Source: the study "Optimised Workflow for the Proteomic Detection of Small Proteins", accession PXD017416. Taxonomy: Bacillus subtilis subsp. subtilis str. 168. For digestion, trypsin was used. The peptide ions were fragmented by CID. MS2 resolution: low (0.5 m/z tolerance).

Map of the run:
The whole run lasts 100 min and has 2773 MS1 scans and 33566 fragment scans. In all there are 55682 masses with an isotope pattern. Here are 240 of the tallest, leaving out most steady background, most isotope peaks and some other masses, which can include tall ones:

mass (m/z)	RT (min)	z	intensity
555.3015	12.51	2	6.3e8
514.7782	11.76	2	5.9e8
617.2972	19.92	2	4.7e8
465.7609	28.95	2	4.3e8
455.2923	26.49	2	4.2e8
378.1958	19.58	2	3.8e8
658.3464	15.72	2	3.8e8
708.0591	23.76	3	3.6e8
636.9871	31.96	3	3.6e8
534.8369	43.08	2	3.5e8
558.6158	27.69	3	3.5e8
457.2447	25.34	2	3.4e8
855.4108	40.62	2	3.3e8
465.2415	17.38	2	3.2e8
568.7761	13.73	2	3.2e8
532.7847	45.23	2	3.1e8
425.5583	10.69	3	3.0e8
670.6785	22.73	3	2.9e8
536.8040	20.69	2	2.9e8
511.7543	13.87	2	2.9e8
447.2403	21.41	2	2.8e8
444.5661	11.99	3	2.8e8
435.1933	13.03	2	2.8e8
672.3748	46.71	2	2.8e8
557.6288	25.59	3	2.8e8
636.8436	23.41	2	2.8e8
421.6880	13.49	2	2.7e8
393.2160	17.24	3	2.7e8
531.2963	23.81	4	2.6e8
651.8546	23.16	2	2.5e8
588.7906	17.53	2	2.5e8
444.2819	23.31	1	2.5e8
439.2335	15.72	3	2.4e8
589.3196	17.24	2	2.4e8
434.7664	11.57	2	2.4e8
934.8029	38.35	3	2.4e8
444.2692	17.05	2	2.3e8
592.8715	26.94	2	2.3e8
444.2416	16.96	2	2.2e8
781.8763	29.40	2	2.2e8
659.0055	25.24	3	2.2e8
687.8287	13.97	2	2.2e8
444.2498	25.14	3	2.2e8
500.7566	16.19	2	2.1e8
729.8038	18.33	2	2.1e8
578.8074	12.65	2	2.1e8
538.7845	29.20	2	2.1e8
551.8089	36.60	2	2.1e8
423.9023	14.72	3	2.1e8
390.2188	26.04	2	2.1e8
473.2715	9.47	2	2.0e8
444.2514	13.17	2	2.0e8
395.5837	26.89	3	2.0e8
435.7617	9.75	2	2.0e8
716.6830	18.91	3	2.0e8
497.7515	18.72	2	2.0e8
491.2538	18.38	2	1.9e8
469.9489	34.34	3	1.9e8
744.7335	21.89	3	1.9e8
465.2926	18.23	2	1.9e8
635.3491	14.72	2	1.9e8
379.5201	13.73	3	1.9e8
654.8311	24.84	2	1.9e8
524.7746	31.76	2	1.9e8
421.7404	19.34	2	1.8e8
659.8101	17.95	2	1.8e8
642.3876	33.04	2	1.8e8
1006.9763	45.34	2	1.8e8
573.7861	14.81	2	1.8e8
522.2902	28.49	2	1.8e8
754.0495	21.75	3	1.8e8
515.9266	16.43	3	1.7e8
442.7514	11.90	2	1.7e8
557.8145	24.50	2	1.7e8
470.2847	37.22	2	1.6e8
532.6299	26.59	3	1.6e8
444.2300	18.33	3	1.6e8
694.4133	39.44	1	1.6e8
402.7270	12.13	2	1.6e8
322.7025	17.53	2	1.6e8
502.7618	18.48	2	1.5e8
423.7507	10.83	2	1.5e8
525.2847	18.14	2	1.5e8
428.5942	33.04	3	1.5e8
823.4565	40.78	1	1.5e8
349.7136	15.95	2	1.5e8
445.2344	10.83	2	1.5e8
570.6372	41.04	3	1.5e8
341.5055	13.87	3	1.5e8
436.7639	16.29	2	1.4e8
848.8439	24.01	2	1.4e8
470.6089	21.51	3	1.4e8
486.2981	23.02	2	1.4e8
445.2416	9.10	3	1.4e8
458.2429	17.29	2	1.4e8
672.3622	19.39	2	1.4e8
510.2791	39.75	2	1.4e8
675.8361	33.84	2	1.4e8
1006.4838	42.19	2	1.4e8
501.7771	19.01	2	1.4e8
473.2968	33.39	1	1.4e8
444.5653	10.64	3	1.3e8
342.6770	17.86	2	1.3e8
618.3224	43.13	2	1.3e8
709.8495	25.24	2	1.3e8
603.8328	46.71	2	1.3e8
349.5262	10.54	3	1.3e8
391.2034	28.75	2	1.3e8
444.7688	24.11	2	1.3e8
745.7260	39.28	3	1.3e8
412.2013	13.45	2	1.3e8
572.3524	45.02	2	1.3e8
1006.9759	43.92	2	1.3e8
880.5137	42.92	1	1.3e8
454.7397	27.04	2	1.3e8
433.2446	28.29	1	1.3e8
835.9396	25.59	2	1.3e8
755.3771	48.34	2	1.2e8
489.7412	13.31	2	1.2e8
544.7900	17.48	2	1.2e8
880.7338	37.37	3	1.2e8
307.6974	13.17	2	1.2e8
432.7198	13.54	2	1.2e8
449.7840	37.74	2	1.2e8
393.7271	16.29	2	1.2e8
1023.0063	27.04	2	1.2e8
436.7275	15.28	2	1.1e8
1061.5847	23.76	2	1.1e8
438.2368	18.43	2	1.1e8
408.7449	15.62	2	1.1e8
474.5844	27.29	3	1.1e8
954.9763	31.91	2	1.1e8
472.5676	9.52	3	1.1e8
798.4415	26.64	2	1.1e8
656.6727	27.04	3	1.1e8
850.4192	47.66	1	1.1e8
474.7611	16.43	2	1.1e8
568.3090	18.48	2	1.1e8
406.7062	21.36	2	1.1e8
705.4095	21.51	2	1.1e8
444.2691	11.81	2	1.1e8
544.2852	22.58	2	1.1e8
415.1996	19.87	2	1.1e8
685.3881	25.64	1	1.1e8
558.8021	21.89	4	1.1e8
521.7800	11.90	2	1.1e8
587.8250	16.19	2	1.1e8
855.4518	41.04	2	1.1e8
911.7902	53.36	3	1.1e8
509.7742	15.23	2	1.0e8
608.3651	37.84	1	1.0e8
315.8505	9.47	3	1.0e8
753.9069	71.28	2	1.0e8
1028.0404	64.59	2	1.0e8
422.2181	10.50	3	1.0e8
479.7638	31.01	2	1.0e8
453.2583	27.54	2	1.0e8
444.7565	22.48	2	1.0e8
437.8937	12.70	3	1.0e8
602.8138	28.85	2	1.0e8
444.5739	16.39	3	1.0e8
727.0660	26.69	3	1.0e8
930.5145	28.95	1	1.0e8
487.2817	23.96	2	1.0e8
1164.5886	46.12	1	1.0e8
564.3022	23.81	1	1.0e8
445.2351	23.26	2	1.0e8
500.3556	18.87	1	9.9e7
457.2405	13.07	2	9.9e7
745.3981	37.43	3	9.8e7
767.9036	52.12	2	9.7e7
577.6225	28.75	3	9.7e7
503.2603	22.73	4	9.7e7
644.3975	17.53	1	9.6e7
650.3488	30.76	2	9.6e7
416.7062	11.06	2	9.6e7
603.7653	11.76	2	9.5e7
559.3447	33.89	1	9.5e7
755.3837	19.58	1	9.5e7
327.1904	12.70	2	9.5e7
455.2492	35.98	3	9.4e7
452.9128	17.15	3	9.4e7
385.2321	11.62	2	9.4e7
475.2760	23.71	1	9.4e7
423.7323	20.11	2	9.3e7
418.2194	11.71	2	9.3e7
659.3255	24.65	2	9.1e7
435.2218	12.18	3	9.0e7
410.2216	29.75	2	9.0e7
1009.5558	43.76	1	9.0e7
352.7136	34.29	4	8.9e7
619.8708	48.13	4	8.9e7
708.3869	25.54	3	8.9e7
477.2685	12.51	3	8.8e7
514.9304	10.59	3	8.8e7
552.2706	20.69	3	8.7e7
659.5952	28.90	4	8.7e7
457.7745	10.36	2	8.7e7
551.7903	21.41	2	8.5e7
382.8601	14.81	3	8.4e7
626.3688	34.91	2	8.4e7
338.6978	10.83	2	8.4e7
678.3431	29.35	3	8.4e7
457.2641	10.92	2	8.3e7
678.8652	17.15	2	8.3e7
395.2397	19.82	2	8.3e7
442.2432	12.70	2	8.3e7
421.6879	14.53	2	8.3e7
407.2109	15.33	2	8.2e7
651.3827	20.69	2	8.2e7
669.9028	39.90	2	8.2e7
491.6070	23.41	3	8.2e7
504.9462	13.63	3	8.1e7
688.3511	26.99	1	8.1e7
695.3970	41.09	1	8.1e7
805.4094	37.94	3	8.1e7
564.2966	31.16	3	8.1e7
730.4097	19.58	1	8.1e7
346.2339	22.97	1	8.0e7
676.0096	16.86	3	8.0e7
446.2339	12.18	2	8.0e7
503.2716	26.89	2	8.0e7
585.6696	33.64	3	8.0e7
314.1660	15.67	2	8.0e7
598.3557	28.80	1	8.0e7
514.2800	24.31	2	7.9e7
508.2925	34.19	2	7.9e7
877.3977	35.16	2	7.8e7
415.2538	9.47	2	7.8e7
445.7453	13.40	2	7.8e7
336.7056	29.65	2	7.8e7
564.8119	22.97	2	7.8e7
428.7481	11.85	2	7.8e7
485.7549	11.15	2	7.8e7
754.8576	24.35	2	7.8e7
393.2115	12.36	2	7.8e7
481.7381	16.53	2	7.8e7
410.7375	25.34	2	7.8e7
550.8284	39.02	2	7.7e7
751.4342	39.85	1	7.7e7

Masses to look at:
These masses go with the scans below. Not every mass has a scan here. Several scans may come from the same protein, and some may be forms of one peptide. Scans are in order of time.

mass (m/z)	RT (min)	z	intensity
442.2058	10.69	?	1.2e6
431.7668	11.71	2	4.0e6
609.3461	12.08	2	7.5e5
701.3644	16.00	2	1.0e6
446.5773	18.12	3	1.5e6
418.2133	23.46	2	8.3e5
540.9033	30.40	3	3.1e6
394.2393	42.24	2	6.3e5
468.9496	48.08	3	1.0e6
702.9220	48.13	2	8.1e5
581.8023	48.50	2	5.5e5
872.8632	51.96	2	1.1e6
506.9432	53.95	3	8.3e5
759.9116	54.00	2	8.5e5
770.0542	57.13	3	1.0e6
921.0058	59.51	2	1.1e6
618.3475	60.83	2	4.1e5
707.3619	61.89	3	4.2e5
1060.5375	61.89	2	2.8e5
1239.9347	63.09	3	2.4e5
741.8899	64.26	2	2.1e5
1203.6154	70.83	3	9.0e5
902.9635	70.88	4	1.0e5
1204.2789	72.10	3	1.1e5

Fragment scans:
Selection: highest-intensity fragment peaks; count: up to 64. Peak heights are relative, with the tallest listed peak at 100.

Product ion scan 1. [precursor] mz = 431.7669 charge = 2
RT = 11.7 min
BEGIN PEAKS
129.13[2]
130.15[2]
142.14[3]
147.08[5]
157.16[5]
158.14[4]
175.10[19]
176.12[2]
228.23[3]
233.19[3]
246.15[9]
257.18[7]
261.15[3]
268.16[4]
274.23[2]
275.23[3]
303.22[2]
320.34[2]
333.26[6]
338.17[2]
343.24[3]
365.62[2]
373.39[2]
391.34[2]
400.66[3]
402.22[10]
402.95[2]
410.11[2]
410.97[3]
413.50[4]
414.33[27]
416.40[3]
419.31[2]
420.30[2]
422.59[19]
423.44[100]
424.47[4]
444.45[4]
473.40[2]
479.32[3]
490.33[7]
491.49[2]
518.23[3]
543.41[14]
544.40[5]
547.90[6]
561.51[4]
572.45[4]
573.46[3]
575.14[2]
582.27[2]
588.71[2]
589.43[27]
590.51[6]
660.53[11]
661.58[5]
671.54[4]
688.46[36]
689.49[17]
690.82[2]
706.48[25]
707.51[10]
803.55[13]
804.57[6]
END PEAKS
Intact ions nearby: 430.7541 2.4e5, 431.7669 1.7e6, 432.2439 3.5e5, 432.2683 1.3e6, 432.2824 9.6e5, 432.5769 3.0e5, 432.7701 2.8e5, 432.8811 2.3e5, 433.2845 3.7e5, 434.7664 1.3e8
Ions assigned: y1 (175.10), y2 (274.23), y3 (373.39), y4 (444.45), y5 (543.41), y6 (706.48), b3 (419.31), b4 (490.33), b5 (589.43), b6 (688.46), y1-H2O (157.16), y2-NH3 (257.18), b2-NH3 (303.22), b3-NH3 (402.22), b5-NH3 (572.45), a1 (129.13), a6 (660.53), precursor-H2O 2+ (422.59), b4 13C (491.49), y5 13C (544.40), b5 13C (590.51), b6 13C (689.49), y6 13C (707.51)
Peptide: RYVAVVR (secure)
From: Uncharacterized protein YwdI (ywdI, P39617)

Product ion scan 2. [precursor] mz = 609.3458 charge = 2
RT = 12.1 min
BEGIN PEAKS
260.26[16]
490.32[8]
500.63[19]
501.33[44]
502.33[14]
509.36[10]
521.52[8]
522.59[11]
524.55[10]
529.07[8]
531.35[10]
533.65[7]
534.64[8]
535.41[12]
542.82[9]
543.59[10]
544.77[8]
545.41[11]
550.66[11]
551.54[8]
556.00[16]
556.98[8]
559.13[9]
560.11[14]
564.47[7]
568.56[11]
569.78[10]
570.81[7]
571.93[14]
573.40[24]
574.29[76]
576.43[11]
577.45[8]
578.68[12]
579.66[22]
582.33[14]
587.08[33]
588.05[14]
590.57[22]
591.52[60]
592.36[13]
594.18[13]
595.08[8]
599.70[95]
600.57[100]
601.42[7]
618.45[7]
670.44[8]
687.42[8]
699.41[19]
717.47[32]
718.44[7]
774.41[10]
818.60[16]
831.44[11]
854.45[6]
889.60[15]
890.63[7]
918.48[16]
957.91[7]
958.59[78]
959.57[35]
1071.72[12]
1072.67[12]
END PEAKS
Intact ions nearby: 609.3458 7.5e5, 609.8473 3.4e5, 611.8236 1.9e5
Ions assigned: y2 (260.26), y4 (531.35), y5 (618.45), y6 (717.47), y7 (818.60), y8 (889.60), y9 2+ (509.36), y10 2+ (560.11), b5 (501.33), b7 (687.42), b9 (958.59), b10 (1071.72), b6-H2O (582.33), b7-NH3 (670.44), precursor-H2O 2+ (600.57), b5 13C (502.33), y6 13C (718.44), y8 13C (890.63), b9 13C (959.57)
Peptide: VTQATVSRDIK (secure)
From: Arginine repressor (argR, P17893)

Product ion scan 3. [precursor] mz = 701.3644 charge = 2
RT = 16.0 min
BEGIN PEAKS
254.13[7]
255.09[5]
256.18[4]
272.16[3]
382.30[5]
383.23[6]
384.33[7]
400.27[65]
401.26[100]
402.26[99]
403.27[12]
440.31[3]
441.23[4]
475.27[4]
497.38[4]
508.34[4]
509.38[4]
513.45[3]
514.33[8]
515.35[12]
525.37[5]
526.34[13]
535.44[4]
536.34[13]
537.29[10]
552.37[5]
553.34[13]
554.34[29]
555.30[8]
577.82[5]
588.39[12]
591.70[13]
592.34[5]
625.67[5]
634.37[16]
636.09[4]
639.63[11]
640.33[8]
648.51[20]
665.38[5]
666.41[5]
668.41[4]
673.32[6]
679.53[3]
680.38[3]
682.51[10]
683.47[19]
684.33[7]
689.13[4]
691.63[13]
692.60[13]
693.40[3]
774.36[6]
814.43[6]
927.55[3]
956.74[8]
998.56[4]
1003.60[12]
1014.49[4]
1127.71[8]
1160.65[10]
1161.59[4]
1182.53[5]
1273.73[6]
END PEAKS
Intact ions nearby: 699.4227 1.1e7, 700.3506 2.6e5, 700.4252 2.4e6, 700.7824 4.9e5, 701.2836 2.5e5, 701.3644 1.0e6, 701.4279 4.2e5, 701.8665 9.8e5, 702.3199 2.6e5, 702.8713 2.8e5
Ions assigned: y4 (475.27), y5 (588.39), y7 (774.36), y10 (1160.65), y11 (1273.73), b7 (814.43), b8 (927.55), b9 (998.56), b10 (1127.71), y9-NH3 (1014.49), b6-NH3 (682.51), precursor-H2O 2+ (692.60), y10 13C (1161.59)
Peptide: KIEQEADLAEQK (probable)
From: Xanthine permease (pbuX, P42086)

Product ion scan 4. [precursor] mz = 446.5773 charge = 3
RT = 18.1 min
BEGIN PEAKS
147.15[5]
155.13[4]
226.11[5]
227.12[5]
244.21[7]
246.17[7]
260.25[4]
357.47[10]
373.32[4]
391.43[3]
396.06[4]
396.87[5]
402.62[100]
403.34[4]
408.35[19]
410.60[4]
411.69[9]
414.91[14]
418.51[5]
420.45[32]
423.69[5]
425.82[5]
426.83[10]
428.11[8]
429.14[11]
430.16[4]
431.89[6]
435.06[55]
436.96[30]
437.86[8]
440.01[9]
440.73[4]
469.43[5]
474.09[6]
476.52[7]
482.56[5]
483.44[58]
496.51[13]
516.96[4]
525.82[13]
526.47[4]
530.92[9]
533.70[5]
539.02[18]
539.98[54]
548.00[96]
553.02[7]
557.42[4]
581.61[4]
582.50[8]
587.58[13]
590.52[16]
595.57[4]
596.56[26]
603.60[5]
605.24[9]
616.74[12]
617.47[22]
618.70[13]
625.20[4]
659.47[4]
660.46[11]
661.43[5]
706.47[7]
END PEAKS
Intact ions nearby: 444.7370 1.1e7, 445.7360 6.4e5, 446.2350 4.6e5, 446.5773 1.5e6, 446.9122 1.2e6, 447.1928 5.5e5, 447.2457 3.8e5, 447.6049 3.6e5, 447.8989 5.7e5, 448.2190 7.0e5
Ions assigned: y1 (147.15), y2 (260.25), y5 (557.42), y6 2+ (357.47), y7 2+ (414.91), y9 2+ (548.00), y10 3+ (408.35), b5 (625.20), b7 2+ (426.83), b9 2+ (539.98), b10 2+ (596.56), b2-H2O (226.11), b9-H2O 2+ (530.92), y8 2+ or b8 2+ (483.44)
Peptide: DQEHDRALIIK (secure)
From: Methylthioribose kinase (mtnK, O31663)

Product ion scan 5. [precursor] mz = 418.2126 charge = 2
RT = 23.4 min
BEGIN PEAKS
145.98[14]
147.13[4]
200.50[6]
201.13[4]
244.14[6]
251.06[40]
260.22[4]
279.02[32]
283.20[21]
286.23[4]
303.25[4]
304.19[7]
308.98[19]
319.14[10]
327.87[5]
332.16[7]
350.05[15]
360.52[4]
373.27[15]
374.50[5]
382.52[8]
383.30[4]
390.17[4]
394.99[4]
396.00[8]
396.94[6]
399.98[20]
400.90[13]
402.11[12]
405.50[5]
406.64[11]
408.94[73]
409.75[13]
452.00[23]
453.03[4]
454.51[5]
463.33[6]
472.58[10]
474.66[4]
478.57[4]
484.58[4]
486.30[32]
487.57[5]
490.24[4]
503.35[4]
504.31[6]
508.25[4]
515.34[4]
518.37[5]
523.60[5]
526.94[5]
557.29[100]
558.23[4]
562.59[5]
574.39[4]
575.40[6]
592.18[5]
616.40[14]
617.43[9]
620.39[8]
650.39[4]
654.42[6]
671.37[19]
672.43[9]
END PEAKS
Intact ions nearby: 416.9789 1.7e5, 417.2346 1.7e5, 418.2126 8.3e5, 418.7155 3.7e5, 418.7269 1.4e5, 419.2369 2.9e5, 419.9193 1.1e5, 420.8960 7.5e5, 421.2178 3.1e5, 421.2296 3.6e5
Ions assigned: y1 (147.13), y2 (244.14), y3 (373.27), y4 (486.30), y5 (557.29), b2 (279.02), b3 (350.05), b4 (463.33), b5 (592.18), b3-H2O (332.16), b6-H2O (671.37), a2 (251.06), precursor-H2O 2+ (408.94), y5 13C (558.23), b6-H2O 13C (672.43)
Peptide: DYALEPK (secure)
From: Methylthioribose kinase (mtnK, O31663)

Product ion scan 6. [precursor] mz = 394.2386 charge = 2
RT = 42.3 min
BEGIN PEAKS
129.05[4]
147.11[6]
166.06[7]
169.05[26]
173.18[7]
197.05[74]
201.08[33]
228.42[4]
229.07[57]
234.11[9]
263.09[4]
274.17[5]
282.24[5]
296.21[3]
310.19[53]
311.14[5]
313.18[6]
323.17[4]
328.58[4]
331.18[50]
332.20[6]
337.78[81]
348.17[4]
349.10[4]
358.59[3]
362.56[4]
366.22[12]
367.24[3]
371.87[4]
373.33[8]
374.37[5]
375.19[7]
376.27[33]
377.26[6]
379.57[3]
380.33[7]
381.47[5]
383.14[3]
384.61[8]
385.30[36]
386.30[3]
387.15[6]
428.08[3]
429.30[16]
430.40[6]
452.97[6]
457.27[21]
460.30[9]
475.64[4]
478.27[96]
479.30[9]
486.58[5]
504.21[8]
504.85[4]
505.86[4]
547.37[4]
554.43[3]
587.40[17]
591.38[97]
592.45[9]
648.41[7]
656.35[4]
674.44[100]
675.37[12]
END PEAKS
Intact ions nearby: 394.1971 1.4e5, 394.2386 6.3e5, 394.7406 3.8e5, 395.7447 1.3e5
Ions assigned: y1 (147.11), y2 (234.11), y3 (331.18), y4 (478.27), y5 (591.38), y6 (648.41), b2 (197.05), b3 (310.19), b4 (457.27), b5 (554.43), y1-H2O (129.05), y3-H2O (313.18), y4-H2O (460.30), a2 (169.05), a3 (282.24), a4 (429.30), precursor-H2O 2+ (385.30), y4 13C (479.30), y5 13C (592.45)
Peptide: [Delta:H(2)C(2)]-LGLFPSK (uncertain)
From: Methylthioribose kinase (mtnK, O31663), if the peptide is right

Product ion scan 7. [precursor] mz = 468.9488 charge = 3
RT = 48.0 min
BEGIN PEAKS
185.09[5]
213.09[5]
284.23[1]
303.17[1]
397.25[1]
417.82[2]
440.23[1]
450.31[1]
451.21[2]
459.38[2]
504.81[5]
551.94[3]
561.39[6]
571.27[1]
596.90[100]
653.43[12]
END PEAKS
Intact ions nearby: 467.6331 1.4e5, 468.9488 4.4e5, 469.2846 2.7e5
Ions assigned: y8 2+ (504.81), y9 2+ (561.39), y10 2+ (596.90), y11 2+ (653.43), b2 (213.09), a2 (185.09)
Peptide: VLALFRFINPSK (probable)
From: Biotin synthase (bioB, P53557)

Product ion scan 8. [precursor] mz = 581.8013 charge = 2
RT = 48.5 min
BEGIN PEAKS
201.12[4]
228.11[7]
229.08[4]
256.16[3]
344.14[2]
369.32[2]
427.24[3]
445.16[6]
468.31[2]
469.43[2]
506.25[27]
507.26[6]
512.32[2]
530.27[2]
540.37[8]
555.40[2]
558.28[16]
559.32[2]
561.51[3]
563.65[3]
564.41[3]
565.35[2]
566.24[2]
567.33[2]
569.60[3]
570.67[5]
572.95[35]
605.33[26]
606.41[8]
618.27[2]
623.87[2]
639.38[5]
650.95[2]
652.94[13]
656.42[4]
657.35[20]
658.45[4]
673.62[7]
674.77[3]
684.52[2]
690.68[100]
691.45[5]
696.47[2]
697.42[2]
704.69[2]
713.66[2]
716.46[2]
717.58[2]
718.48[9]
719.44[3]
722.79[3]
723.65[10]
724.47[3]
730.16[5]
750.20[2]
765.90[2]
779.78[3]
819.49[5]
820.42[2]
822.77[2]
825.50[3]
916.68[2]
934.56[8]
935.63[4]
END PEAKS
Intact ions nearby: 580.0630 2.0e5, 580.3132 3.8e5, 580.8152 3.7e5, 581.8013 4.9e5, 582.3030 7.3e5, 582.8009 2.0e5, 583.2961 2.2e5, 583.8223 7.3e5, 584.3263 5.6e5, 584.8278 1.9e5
Ions assigned: y4 (506.25), y5 (605.33), y6 (718.48), y7 (819.49), y8 (934.56), b2 (229.08), b3 (344.14), b4 (445.16), b5 (558.28), b6 (657.35), b4-H2O (427.24), b5-H2O (540.37), b6-H2O (639.38), a2 (201.12), precursor-H2O 2+ (572.95), y4 13C (507.26), b5 13C (559.32), y5 13C (606.41), b6 13C (658.45), y6 13C (719.44), y7 13C (820.42), y8 13C (935.63)
Peptide: DLDTIVPFDK (secure)
From: Methylthioribose kinase (mtnK, O31663)

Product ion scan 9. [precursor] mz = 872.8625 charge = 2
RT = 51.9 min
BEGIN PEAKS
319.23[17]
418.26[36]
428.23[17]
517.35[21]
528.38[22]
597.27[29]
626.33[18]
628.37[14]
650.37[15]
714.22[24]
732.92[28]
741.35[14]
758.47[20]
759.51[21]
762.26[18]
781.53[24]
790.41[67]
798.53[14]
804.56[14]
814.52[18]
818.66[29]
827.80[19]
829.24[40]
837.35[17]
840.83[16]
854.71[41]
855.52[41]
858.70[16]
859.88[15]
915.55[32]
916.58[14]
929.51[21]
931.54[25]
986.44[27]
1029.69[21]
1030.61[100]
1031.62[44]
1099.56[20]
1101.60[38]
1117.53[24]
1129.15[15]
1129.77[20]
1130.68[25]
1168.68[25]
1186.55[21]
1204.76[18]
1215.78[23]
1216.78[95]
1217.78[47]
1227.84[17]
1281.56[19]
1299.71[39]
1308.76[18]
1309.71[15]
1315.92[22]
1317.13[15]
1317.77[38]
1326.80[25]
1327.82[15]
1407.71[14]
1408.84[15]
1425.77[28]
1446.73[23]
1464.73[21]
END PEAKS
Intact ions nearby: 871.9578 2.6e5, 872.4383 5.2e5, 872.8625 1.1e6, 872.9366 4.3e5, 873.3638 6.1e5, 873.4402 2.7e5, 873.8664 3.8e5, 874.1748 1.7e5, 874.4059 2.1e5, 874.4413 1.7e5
Ions assigned: y3 (428.23), y5 (628.37), y7 (814.52), y8 (929.51), y9 (986.44), y10 (1101.60), b6 (759.51), b8 (931.54), b10 (1117.53), b12 (1317.77), b13 (1464.73), b13 2+ (732.92), b14 2+ (790.41), b5-H2O (626.33), b6-H2O (741.35), b7-H2O (798.53), b10-H2O (1099.56), b11-H2O (1186.55), b12-H2O (1299.71), b13-H2O (1446.73)
Peptide: EKQEEDGN[Deamidated]GESLFDF (secure)
From: Uncharacterized protein YwdI (ywdI, P39617)

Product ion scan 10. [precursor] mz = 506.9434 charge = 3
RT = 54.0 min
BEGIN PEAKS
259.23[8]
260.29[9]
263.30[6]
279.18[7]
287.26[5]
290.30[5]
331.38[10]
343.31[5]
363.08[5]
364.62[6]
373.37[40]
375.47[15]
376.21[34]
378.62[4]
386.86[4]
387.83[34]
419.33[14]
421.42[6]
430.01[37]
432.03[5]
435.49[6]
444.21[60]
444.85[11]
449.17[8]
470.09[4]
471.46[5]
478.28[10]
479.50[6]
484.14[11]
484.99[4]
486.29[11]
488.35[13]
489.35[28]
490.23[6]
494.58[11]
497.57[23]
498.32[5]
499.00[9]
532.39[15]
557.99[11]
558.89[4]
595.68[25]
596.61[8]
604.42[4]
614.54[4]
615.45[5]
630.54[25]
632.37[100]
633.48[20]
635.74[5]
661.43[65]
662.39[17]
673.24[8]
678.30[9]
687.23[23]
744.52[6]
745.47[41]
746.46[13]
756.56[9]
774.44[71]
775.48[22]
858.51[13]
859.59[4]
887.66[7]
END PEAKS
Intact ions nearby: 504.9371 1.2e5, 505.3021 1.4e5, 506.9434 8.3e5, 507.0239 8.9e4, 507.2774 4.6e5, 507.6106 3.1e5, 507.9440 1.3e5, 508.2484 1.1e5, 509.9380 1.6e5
Ions assigned: y2 (260.29), y5 (632.37), y6 (745.47), y6 2+ (373.37), y7 (858.51), y7 2+ (430.01), y8 2+ (494.58), b3 (419.33), b4 (532.39), b5 (661.43), b5 2+ (331.38), b6 (774.44), b6 2+ (387.83), b7 (887.66), b7 2+ (444.21), b10 2+ (630.54), b11 2+ (687.23), y4-NH3 (486.29), y5 13C (633.48), b5 13C (662.39), y6 13C (746.46), b6 13C (775.48), y7 13C (859.59)
Peptide: RDFIELIENEIK (secure)
From: Sporulation inhibitor sda (sda, Q7WY62)

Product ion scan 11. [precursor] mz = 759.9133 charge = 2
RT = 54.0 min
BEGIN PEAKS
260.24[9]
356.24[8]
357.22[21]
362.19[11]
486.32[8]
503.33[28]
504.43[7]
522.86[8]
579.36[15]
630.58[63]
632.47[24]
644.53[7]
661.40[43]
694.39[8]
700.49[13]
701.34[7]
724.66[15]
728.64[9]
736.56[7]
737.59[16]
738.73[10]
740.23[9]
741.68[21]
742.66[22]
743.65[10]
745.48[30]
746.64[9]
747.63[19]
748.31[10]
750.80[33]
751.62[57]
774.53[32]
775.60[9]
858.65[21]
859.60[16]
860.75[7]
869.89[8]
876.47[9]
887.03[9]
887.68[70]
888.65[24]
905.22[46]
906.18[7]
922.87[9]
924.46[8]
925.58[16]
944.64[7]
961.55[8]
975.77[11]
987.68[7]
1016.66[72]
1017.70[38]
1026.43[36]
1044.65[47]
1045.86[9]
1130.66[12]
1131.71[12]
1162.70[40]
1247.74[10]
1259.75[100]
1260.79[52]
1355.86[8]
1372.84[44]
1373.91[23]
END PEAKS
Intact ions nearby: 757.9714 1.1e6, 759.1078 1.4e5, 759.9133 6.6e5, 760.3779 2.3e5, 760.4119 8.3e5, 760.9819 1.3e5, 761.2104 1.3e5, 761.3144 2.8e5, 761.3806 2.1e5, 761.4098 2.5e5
The same neutral mass as scan 10, in a different charge state and at about the same time. Shared peaks include scan 10's b5, b6, b7, b10 2+, y2, y5, y6 and y7.
Ions assigned: y2 (260.24), y4 (503.33), y5 (632.47), y6 (745.48), y7 (858.65), y8 (987.68), y10 (1247.74), b5 (661.40), b6 (774.53), b7 (887.68), b8 (1016.66), b9 (1130.66), b10 (1259.75), b10 2+ (630.58), b11 (1372.84), y4-NH3 (486.32), b5-NH3 (644.53), b11-NH3 (1355.86), precursor-H2O 2+ (750.80), y6 13C (746.64), b6 13C (775.60), b7 13C (888.65), b8 13C (1017.70), b10 13C (1260.79), b11 13C (1373.91)
Peptide: RDFIELIENEIK (secure)
From: Sporulation inhibitor sda (sda, Q7WY62)

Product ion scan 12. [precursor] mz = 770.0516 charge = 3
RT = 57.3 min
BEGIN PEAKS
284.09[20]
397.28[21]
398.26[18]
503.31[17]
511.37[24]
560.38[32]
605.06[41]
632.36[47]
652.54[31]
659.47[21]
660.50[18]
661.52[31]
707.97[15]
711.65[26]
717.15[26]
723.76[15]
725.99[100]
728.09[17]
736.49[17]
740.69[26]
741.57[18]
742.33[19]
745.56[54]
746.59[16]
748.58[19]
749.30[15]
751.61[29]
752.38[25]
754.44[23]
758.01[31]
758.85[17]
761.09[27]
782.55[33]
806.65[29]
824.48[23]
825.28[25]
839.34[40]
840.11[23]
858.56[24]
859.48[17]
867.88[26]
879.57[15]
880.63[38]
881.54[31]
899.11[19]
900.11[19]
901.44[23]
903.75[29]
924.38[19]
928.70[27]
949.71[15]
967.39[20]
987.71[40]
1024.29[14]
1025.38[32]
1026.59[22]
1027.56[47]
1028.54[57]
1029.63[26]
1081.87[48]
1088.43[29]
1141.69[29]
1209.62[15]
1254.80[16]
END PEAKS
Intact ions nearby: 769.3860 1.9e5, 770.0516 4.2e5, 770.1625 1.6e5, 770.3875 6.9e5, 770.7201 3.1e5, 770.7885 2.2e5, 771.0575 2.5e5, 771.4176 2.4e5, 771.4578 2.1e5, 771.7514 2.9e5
Compared with scan 11, the neutral mass is about 789.32 Da heavier. Recurring here: that scan's y4, y5, y6, y7 and y8. Moved by the same mass, divided by the ion's charge: scan 11's b10 2+ to 1025.38 (b17 2+ here).
Ions assigned: y4 (503.31), y5 (632.36), y6 (745.56), y7 (858.56), y8 (987.71), b10 2+ (605.06), b11 2+ (661.52), b12 2+ (725.99), b13 2+ (782.55), b14 2+ (839.34), b15 2+ (903.75), b17 2+ (1025.38), b18 2+ (1081.87), b6-NH3 (659.47), b11-H2O 2+ (652.54), b12-H2O 2+ (717.15), y6 13C (746.59)
Peptide: ATEM[Oxidation]NLNRDFIELIENEIK (probable)
From: Sporulation inhibitor sda (sda, Q7WY62)

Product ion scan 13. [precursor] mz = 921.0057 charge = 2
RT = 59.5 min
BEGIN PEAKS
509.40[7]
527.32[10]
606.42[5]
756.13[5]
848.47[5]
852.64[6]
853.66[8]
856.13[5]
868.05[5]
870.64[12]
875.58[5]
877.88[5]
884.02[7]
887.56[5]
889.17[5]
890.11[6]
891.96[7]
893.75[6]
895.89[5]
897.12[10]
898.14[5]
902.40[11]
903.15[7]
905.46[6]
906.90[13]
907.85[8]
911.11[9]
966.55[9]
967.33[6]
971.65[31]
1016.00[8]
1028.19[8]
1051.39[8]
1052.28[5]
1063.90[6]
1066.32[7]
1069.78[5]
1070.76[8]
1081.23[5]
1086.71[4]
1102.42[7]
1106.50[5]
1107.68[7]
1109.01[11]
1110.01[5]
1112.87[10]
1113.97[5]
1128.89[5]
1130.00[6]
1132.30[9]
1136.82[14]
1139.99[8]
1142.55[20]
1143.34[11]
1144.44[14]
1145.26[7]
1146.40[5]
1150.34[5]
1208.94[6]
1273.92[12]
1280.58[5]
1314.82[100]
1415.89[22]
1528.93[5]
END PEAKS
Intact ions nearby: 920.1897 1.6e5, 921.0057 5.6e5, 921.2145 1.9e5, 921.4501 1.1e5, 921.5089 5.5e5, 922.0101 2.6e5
Ions assigned: y9 (971.65), y10 (1070.76), y12 (1314.82), y13 (1415.89), y14 (1528.93), b5 (527.32), b8 (870.64), b5-H2O (509.40), b6-H2O (606.42), b8-H2O (852.64), b8-NH3 (853.66)
Peptide: VNVLTPFVPAELIGEDK (probable)
From: Ferredoxin--NADP reductase 2 (yumC, O05268)

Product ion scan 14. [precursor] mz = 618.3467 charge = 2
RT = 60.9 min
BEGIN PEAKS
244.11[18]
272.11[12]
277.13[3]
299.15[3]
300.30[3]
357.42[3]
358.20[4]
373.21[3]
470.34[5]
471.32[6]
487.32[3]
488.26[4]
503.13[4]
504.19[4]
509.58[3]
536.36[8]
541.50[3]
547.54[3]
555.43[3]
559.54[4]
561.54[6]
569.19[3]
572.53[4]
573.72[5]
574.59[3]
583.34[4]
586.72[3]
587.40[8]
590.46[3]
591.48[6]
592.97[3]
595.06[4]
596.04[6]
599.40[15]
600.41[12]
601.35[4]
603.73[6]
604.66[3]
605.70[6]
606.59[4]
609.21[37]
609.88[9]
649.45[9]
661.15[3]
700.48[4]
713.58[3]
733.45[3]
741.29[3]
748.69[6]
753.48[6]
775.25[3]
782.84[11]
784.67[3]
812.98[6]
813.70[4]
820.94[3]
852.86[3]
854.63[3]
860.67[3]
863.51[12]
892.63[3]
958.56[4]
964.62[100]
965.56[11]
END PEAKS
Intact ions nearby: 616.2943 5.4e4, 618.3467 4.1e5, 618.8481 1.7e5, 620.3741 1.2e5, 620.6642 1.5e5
Ions assigned: y4 (536.36), y5 (649.45), y7 (863.51), y8 (964.62), b2 (272.11), b3 (373.21), b4 (488.26), b5 (587.40), b6 (700.48), b4-H2O (470.34), a2 (244.11), precursor-H2O 2+ (609.21), y8 13C (965.56)
Peptide: [Carbamidomethyl]-TITDVIELFK (favoured)
From: Methylthioribose kinase (mtnK, O31663), if the peptide is right

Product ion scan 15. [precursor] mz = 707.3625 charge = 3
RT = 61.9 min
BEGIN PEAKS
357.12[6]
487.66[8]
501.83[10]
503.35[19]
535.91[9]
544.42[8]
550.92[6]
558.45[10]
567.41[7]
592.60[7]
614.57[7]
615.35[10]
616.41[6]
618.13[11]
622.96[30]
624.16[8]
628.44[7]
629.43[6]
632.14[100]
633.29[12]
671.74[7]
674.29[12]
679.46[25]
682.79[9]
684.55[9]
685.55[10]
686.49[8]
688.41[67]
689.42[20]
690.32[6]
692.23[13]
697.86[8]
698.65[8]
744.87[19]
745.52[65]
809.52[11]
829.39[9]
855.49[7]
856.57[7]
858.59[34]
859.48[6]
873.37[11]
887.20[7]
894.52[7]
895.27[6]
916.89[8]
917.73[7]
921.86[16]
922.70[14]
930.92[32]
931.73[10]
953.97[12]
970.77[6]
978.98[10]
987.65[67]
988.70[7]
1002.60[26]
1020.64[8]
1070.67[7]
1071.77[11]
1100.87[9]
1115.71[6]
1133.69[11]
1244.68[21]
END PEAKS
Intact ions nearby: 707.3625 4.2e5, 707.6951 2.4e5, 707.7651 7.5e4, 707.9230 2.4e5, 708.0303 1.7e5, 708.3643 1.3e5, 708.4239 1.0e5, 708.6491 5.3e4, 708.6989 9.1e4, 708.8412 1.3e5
Relative to scan 11, this peptide measures about 601.25 Da heavier. Recurring here: scan 11's y4, y6 and y7.
Ions assigned: y4 (503.35), y6 (745.52), y7 (858.59), y9 2+ (550.92), b8 (1020.64), b9 (1133.69), b9 2+ (567.41), b10 2+ (632.14), b11 2+ (688.41), b12 2+ (744.87), b13 2+ (809.52), b3-H2O (357.12), b7-H2O (855.49), b8-H2O 2+ (501.83), b9-H2O (1115.71), b9-H2O 2+ (558.45), b10-H2O (1244.68), b10-H2O 2+ (622.96), b11-H2O 2+ (679.46), b7 or y14 2+ (873.37), y15 2+ or b15 2+ (930.92), y8 or b16 2+ (987.65), y7 13C (859.48)
Peptide: EMNLNRDFIELIENEIK (secure)
From: Sporulation inhibitor sda (sda, Q7WY62)

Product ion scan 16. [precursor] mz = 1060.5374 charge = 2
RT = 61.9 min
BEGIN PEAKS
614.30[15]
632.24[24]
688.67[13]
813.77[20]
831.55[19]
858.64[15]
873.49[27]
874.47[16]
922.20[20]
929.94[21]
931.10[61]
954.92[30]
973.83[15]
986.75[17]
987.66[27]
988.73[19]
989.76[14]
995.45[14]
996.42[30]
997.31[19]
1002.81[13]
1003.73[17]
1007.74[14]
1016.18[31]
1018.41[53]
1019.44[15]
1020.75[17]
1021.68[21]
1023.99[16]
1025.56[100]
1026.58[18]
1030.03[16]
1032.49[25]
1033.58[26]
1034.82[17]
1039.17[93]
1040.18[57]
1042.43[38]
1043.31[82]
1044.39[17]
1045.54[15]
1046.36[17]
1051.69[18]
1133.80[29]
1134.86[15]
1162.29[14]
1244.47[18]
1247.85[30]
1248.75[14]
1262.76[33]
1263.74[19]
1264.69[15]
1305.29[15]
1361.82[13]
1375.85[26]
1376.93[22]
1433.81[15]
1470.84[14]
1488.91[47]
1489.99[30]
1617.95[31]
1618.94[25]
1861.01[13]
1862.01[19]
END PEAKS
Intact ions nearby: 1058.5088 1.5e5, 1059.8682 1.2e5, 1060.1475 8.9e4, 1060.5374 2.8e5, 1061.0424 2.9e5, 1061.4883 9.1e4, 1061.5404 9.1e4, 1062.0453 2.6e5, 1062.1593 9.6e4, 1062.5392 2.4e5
The same neutral mass as scan 15, at another charge and at about the same time. Shared peaks include that scan's b8, b9, b11 2+ and y7.
Ions assigned: y7 (858.64), y8 (987.66), y10 (1247.85), y16 2+ (996.42), b7 (873.49), b8 (1020.75), b9 (1133.80), b10 (1262.76), b11 (1375.85), b11 2+ (688.67), b12 (1488.91), b13 (1617.95), b15 (1861.01), b12-H2O (1470.84), precursor-H2O 2+ (1051.69), b7 13C (874.47), y8 13C (988.73), b9 13C (1134.86), y10 13C (1248.75), b10 13C (1263.74), b11 13C (1376.93), b12 13C (1489.99), b13 13C (1618.94)
Peptide: EMNLNRDFIELIENEIK (secure)
From: Sporulation inhibitor sda (sda, Q7WY62)

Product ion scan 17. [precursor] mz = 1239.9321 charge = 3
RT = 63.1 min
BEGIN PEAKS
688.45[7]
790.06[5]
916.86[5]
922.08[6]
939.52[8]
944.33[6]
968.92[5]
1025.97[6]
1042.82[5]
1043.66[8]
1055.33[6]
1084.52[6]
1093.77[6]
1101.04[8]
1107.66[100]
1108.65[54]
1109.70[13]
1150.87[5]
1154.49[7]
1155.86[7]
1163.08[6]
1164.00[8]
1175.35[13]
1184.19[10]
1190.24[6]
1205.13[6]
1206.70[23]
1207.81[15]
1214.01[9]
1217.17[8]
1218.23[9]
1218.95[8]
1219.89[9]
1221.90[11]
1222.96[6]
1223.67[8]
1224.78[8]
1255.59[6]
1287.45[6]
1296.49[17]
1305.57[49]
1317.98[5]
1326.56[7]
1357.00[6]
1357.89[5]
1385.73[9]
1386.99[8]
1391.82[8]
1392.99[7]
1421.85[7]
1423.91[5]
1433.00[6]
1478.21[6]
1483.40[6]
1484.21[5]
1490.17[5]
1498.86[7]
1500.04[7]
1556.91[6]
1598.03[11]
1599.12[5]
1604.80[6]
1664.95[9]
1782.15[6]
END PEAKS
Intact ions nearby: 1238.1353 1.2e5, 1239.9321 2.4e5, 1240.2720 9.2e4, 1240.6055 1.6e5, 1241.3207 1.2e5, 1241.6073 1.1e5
Ions assigned: y8 (939.52), y10 (1107.66), y11 (1206.70), y13 (1391.82), b12 (1385.73), b13 (1498.86), b14 (1598.03), b20 2+ (1163.08), b22 2+ (1255.59), b23 2+ (1305.57), b26 2+ (1433.00), b27 2+ (1483.40), b23-H2O 2+ (1296.49), y20-NH3 2+ or y20-H2O 2+ (1101.04), y10 13C (1108.65), y11 13C (1207.81), y13 13C (1392.99), b13 13C (1500.04), b14 13C (1599.12)
Peptide: VDEMDHVDTPFVLVTYTTNFGQVPASTQSFLEK selected as M+2 (favoured) / VDEMDHVDTPFVLVTYTTN[Deamidated]FGQVPASTQSFLEK selected as M+1 (outside chance)
From: Protein NrdI (nrdI, P50618)

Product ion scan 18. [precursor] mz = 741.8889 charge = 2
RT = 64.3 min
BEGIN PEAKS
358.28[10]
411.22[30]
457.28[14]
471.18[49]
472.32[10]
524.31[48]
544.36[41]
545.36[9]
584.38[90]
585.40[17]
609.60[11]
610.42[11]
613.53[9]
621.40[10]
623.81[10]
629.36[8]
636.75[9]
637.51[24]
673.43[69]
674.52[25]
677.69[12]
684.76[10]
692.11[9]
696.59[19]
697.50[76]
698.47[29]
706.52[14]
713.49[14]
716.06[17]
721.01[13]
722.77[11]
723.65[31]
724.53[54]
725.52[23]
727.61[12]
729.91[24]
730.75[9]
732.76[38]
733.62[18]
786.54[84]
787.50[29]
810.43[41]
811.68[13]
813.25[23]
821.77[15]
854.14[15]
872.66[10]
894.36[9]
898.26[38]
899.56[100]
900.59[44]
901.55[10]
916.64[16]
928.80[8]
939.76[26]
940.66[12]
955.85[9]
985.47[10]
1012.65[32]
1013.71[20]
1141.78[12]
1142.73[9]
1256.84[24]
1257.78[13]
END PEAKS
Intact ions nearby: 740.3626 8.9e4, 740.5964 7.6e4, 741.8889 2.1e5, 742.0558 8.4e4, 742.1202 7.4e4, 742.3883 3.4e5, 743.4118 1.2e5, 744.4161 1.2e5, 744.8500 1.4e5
Ions assigned: y3 (457.28), y4 (544.36), y5 (673.43), y6 (786.54), y7 (899.56), y8 (1012.65), y9 (1141.78), y10 (1256.84), b4 (471.18), b5 (584.38), b6 (697.50), b7 (810.43), precursor-H2O 2+ (732.76), b4 13C (472.32), y4 13C (545.36), b5 13C (585.40), y5 13C (674.52), b6 13C (698.47), y6 13C (787.50), y7 13C (900.59), y8 13C (1013.71), y9 13C (1142.73), y10 13C (1257.78)
Peptide: [Delta:H(2)C(2)]-LSDELLIESYFK (probable)
From: Sporulation inhibitor sda (sda, Q7WY62)

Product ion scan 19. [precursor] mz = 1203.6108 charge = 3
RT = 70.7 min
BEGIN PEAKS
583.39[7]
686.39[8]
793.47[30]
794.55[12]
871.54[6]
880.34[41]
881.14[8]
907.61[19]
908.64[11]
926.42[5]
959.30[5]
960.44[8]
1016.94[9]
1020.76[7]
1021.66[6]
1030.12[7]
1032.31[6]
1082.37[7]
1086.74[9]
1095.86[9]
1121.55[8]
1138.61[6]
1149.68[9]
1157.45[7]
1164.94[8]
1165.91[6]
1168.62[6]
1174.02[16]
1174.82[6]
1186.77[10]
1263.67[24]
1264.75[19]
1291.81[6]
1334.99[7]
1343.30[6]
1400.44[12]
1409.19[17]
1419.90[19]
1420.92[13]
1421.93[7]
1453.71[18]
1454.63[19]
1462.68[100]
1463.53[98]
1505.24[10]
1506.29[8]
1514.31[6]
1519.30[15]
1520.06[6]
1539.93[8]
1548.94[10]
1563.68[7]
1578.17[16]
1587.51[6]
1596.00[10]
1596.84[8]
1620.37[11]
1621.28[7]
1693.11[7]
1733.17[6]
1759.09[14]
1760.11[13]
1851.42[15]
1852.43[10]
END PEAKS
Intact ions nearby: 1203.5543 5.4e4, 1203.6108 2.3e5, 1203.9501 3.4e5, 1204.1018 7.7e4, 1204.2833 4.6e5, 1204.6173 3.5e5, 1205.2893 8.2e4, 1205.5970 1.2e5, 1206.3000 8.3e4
Ions assigned: y4 (583.39), y6 (793.47), y7 (907.61), y8 (1020.76), y9 (1149.68), y10 (1263.67), y12 (1419.90), y13 (1548.94), y15 (1759.09), y15 2+ (880.34), y17 2+ (959.30), y18 2+ (1016.94), y26 2+ (1462.68), y27 2+ (1519.30), b7 (686.39), b15 (1578.17), b16 (1693.11), b18 2+ (926.42), b21 2+ (1095.86), b23 2+ (1174.02), b27 2+ (1409.19), b21-H2O 2+ (1086.74), b23-H2O 2+ (1164.94), y6 13C (794.55), y7 13C (908.64), y10 13C (1264.75), y12 13C (1420.92), y15 13C (1760.11)
Peptide: ALDADSIPVNFLHAIDGTPLEGVNELNPLYC[Carbamidomethyl]LK (probable)
From: Biotin synthase (bioB, P53557)

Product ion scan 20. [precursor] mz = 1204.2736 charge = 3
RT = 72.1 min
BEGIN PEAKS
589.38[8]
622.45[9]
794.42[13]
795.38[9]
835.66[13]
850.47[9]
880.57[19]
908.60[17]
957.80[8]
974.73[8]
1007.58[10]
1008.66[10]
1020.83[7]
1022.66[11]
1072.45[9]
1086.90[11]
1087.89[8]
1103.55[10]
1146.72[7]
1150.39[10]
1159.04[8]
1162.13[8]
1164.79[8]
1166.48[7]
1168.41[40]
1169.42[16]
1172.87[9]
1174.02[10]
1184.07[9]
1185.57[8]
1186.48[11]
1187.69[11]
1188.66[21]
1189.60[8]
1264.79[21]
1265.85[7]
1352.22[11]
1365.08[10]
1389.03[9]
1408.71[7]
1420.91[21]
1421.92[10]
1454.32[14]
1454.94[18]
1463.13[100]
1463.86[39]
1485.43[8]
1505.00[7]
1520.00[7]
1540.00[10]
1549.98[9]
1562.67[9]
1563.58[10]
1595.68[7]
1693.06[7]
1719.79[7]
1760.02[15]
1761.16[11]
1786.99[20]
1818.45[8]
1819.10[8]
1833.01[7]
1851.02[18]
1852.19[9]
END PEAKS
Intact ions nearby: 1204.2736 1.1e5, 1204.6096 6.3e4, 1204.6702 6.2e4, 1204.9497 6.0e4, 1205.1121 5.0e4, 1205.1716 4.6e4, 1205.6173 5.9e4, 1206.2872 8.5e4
Ions assigned: y7 (908.60), y10 (1264.79), y12 (1420.91), y13 (1549.98), y15 (1760.02), y15 2+ (880.57), y26 2+ (1463.13), y27 2+ (1520.00), y28 2+ (1563.58), b26 2+ (1352.22), y26-H2O 2+ (1454.32), b20-H2O 2+ (1022.66), y10 13C (1265.85), y12 13C (1421.92), y15 13C (1761.16)
Peptide: ALDADSIPVN[Deamidated]FLHAIDGTPLEGVNELN[Deamidated]PLYC[Carbamidomethyl]LK (uncertain) / ALDADSIPVNFLHAIDGTPLEGVNELN[Deamidated]PLYC[Carbamidomethyl]LK selected as M+1 (outside chance) / ALDADSIPVNFLHAIDGTPLEGVN[Deamidated]ELNPLYC[Carbamidomethyl]LK selected as M+1 (outside chance)
From: Biotin synthase (bioB, P53557), if the peptide is right

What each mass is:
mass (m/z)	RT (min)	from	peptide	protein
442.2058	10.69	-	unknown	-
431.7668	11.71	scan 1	RYVAVVR	ywdI
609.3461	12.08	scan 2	VTQATVSRDIK	argR
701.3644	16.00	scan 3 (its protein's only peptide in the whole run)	KIEQEADLAEQK	pbuX (rests on one peptide)
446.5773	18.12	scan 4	DQEHDRALIIK	mtnK
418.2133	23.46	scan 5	DYALEPK	mtnK
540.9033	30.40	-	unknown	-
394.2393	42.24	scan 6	[Delta:H(2)C(2)]-LGLFPSK (only a guess)	mtnK, if the peptide is right
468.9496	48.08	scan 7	VLALFRFINPSK	bioB
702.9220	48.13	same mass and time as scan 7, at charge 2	VLALFRFINPSK	bioB
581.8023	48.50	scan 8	DLDTIVPFDK	mtnK
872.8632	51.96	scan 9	EKQEEDGN[Deamidated]GESLFDF	ywdI
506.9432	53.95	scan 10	RDFIELIENEIK	sda
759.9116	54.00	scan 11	RDFIELIENEIK	sda
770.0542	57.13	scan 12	ATEM[Oxidation]NLNRDFIELIENEIK	sda
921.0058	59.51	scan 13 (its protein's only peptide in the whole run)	VNVLTPFVPAELIGEDK	yumC (rests on one peptide)
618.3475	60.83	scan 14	[Carbamidomethyl]-TITDVIELFK (uncertain)	mtnK, if the peptide is right
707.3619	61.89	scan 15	EMNLNRDFIELIENEIK	sda
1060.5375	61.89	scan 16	EMNLNRDFIELIENEIK	sda
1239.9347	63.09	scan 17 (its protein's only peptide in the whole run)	VDEMDHVDTPFVLVTYTTNFGQVPASTQSFLEK selected as M+2 (uncertain)	nrdI (rests on one peptide)
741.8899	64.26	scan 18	[Delta:H(2)C(2)]-LSDELLIESYFK	sda
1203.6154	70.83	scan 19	ALDADSIPVNFLHAIDGTPLEGVNELNPLYC[Carbamidomethyl]LK	bioB
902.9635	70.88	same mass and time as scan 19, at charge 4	ALDADSIPVNFLHAIDGTPLEGVNELNPLYC[Carbamidomethyl]LK	bioB
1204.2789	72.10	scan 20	ALDADSIPVN[Deamidated]FLHAIDGTPLEGVNELN[Deamidated]PLYC[Carbamidomethyl]LK (only a guess)	bioB, if the peptide is right

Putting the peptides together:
- Scans 1 and 9: 2 peptides of Uncharacterized protein YwdI (ywdI, P39617). These scans cover residues 30-36 and 91-105 of its 105 residues.
- Scans 4, 5 and 8: 3 peptides of Methylthioribose kinase (mtnK, O31663). These scans cover residues 51-61, 153-159 and 350-359 of its 397 residues. Scans 6 and 14 may belong here too.
- Scans 7 and 19: 2 peptides of Biotin synthase (bioB, P53557). These scans cover residues 224-268 of its 335 residues. Scan 20 may belong here too.
- Scans 10, 11, 12, 15, 16 and 18: 4 peptides of Sporulation inhibitor sda (sda, Q7WY62). These scans cover residues 10-40 of its 52 residues.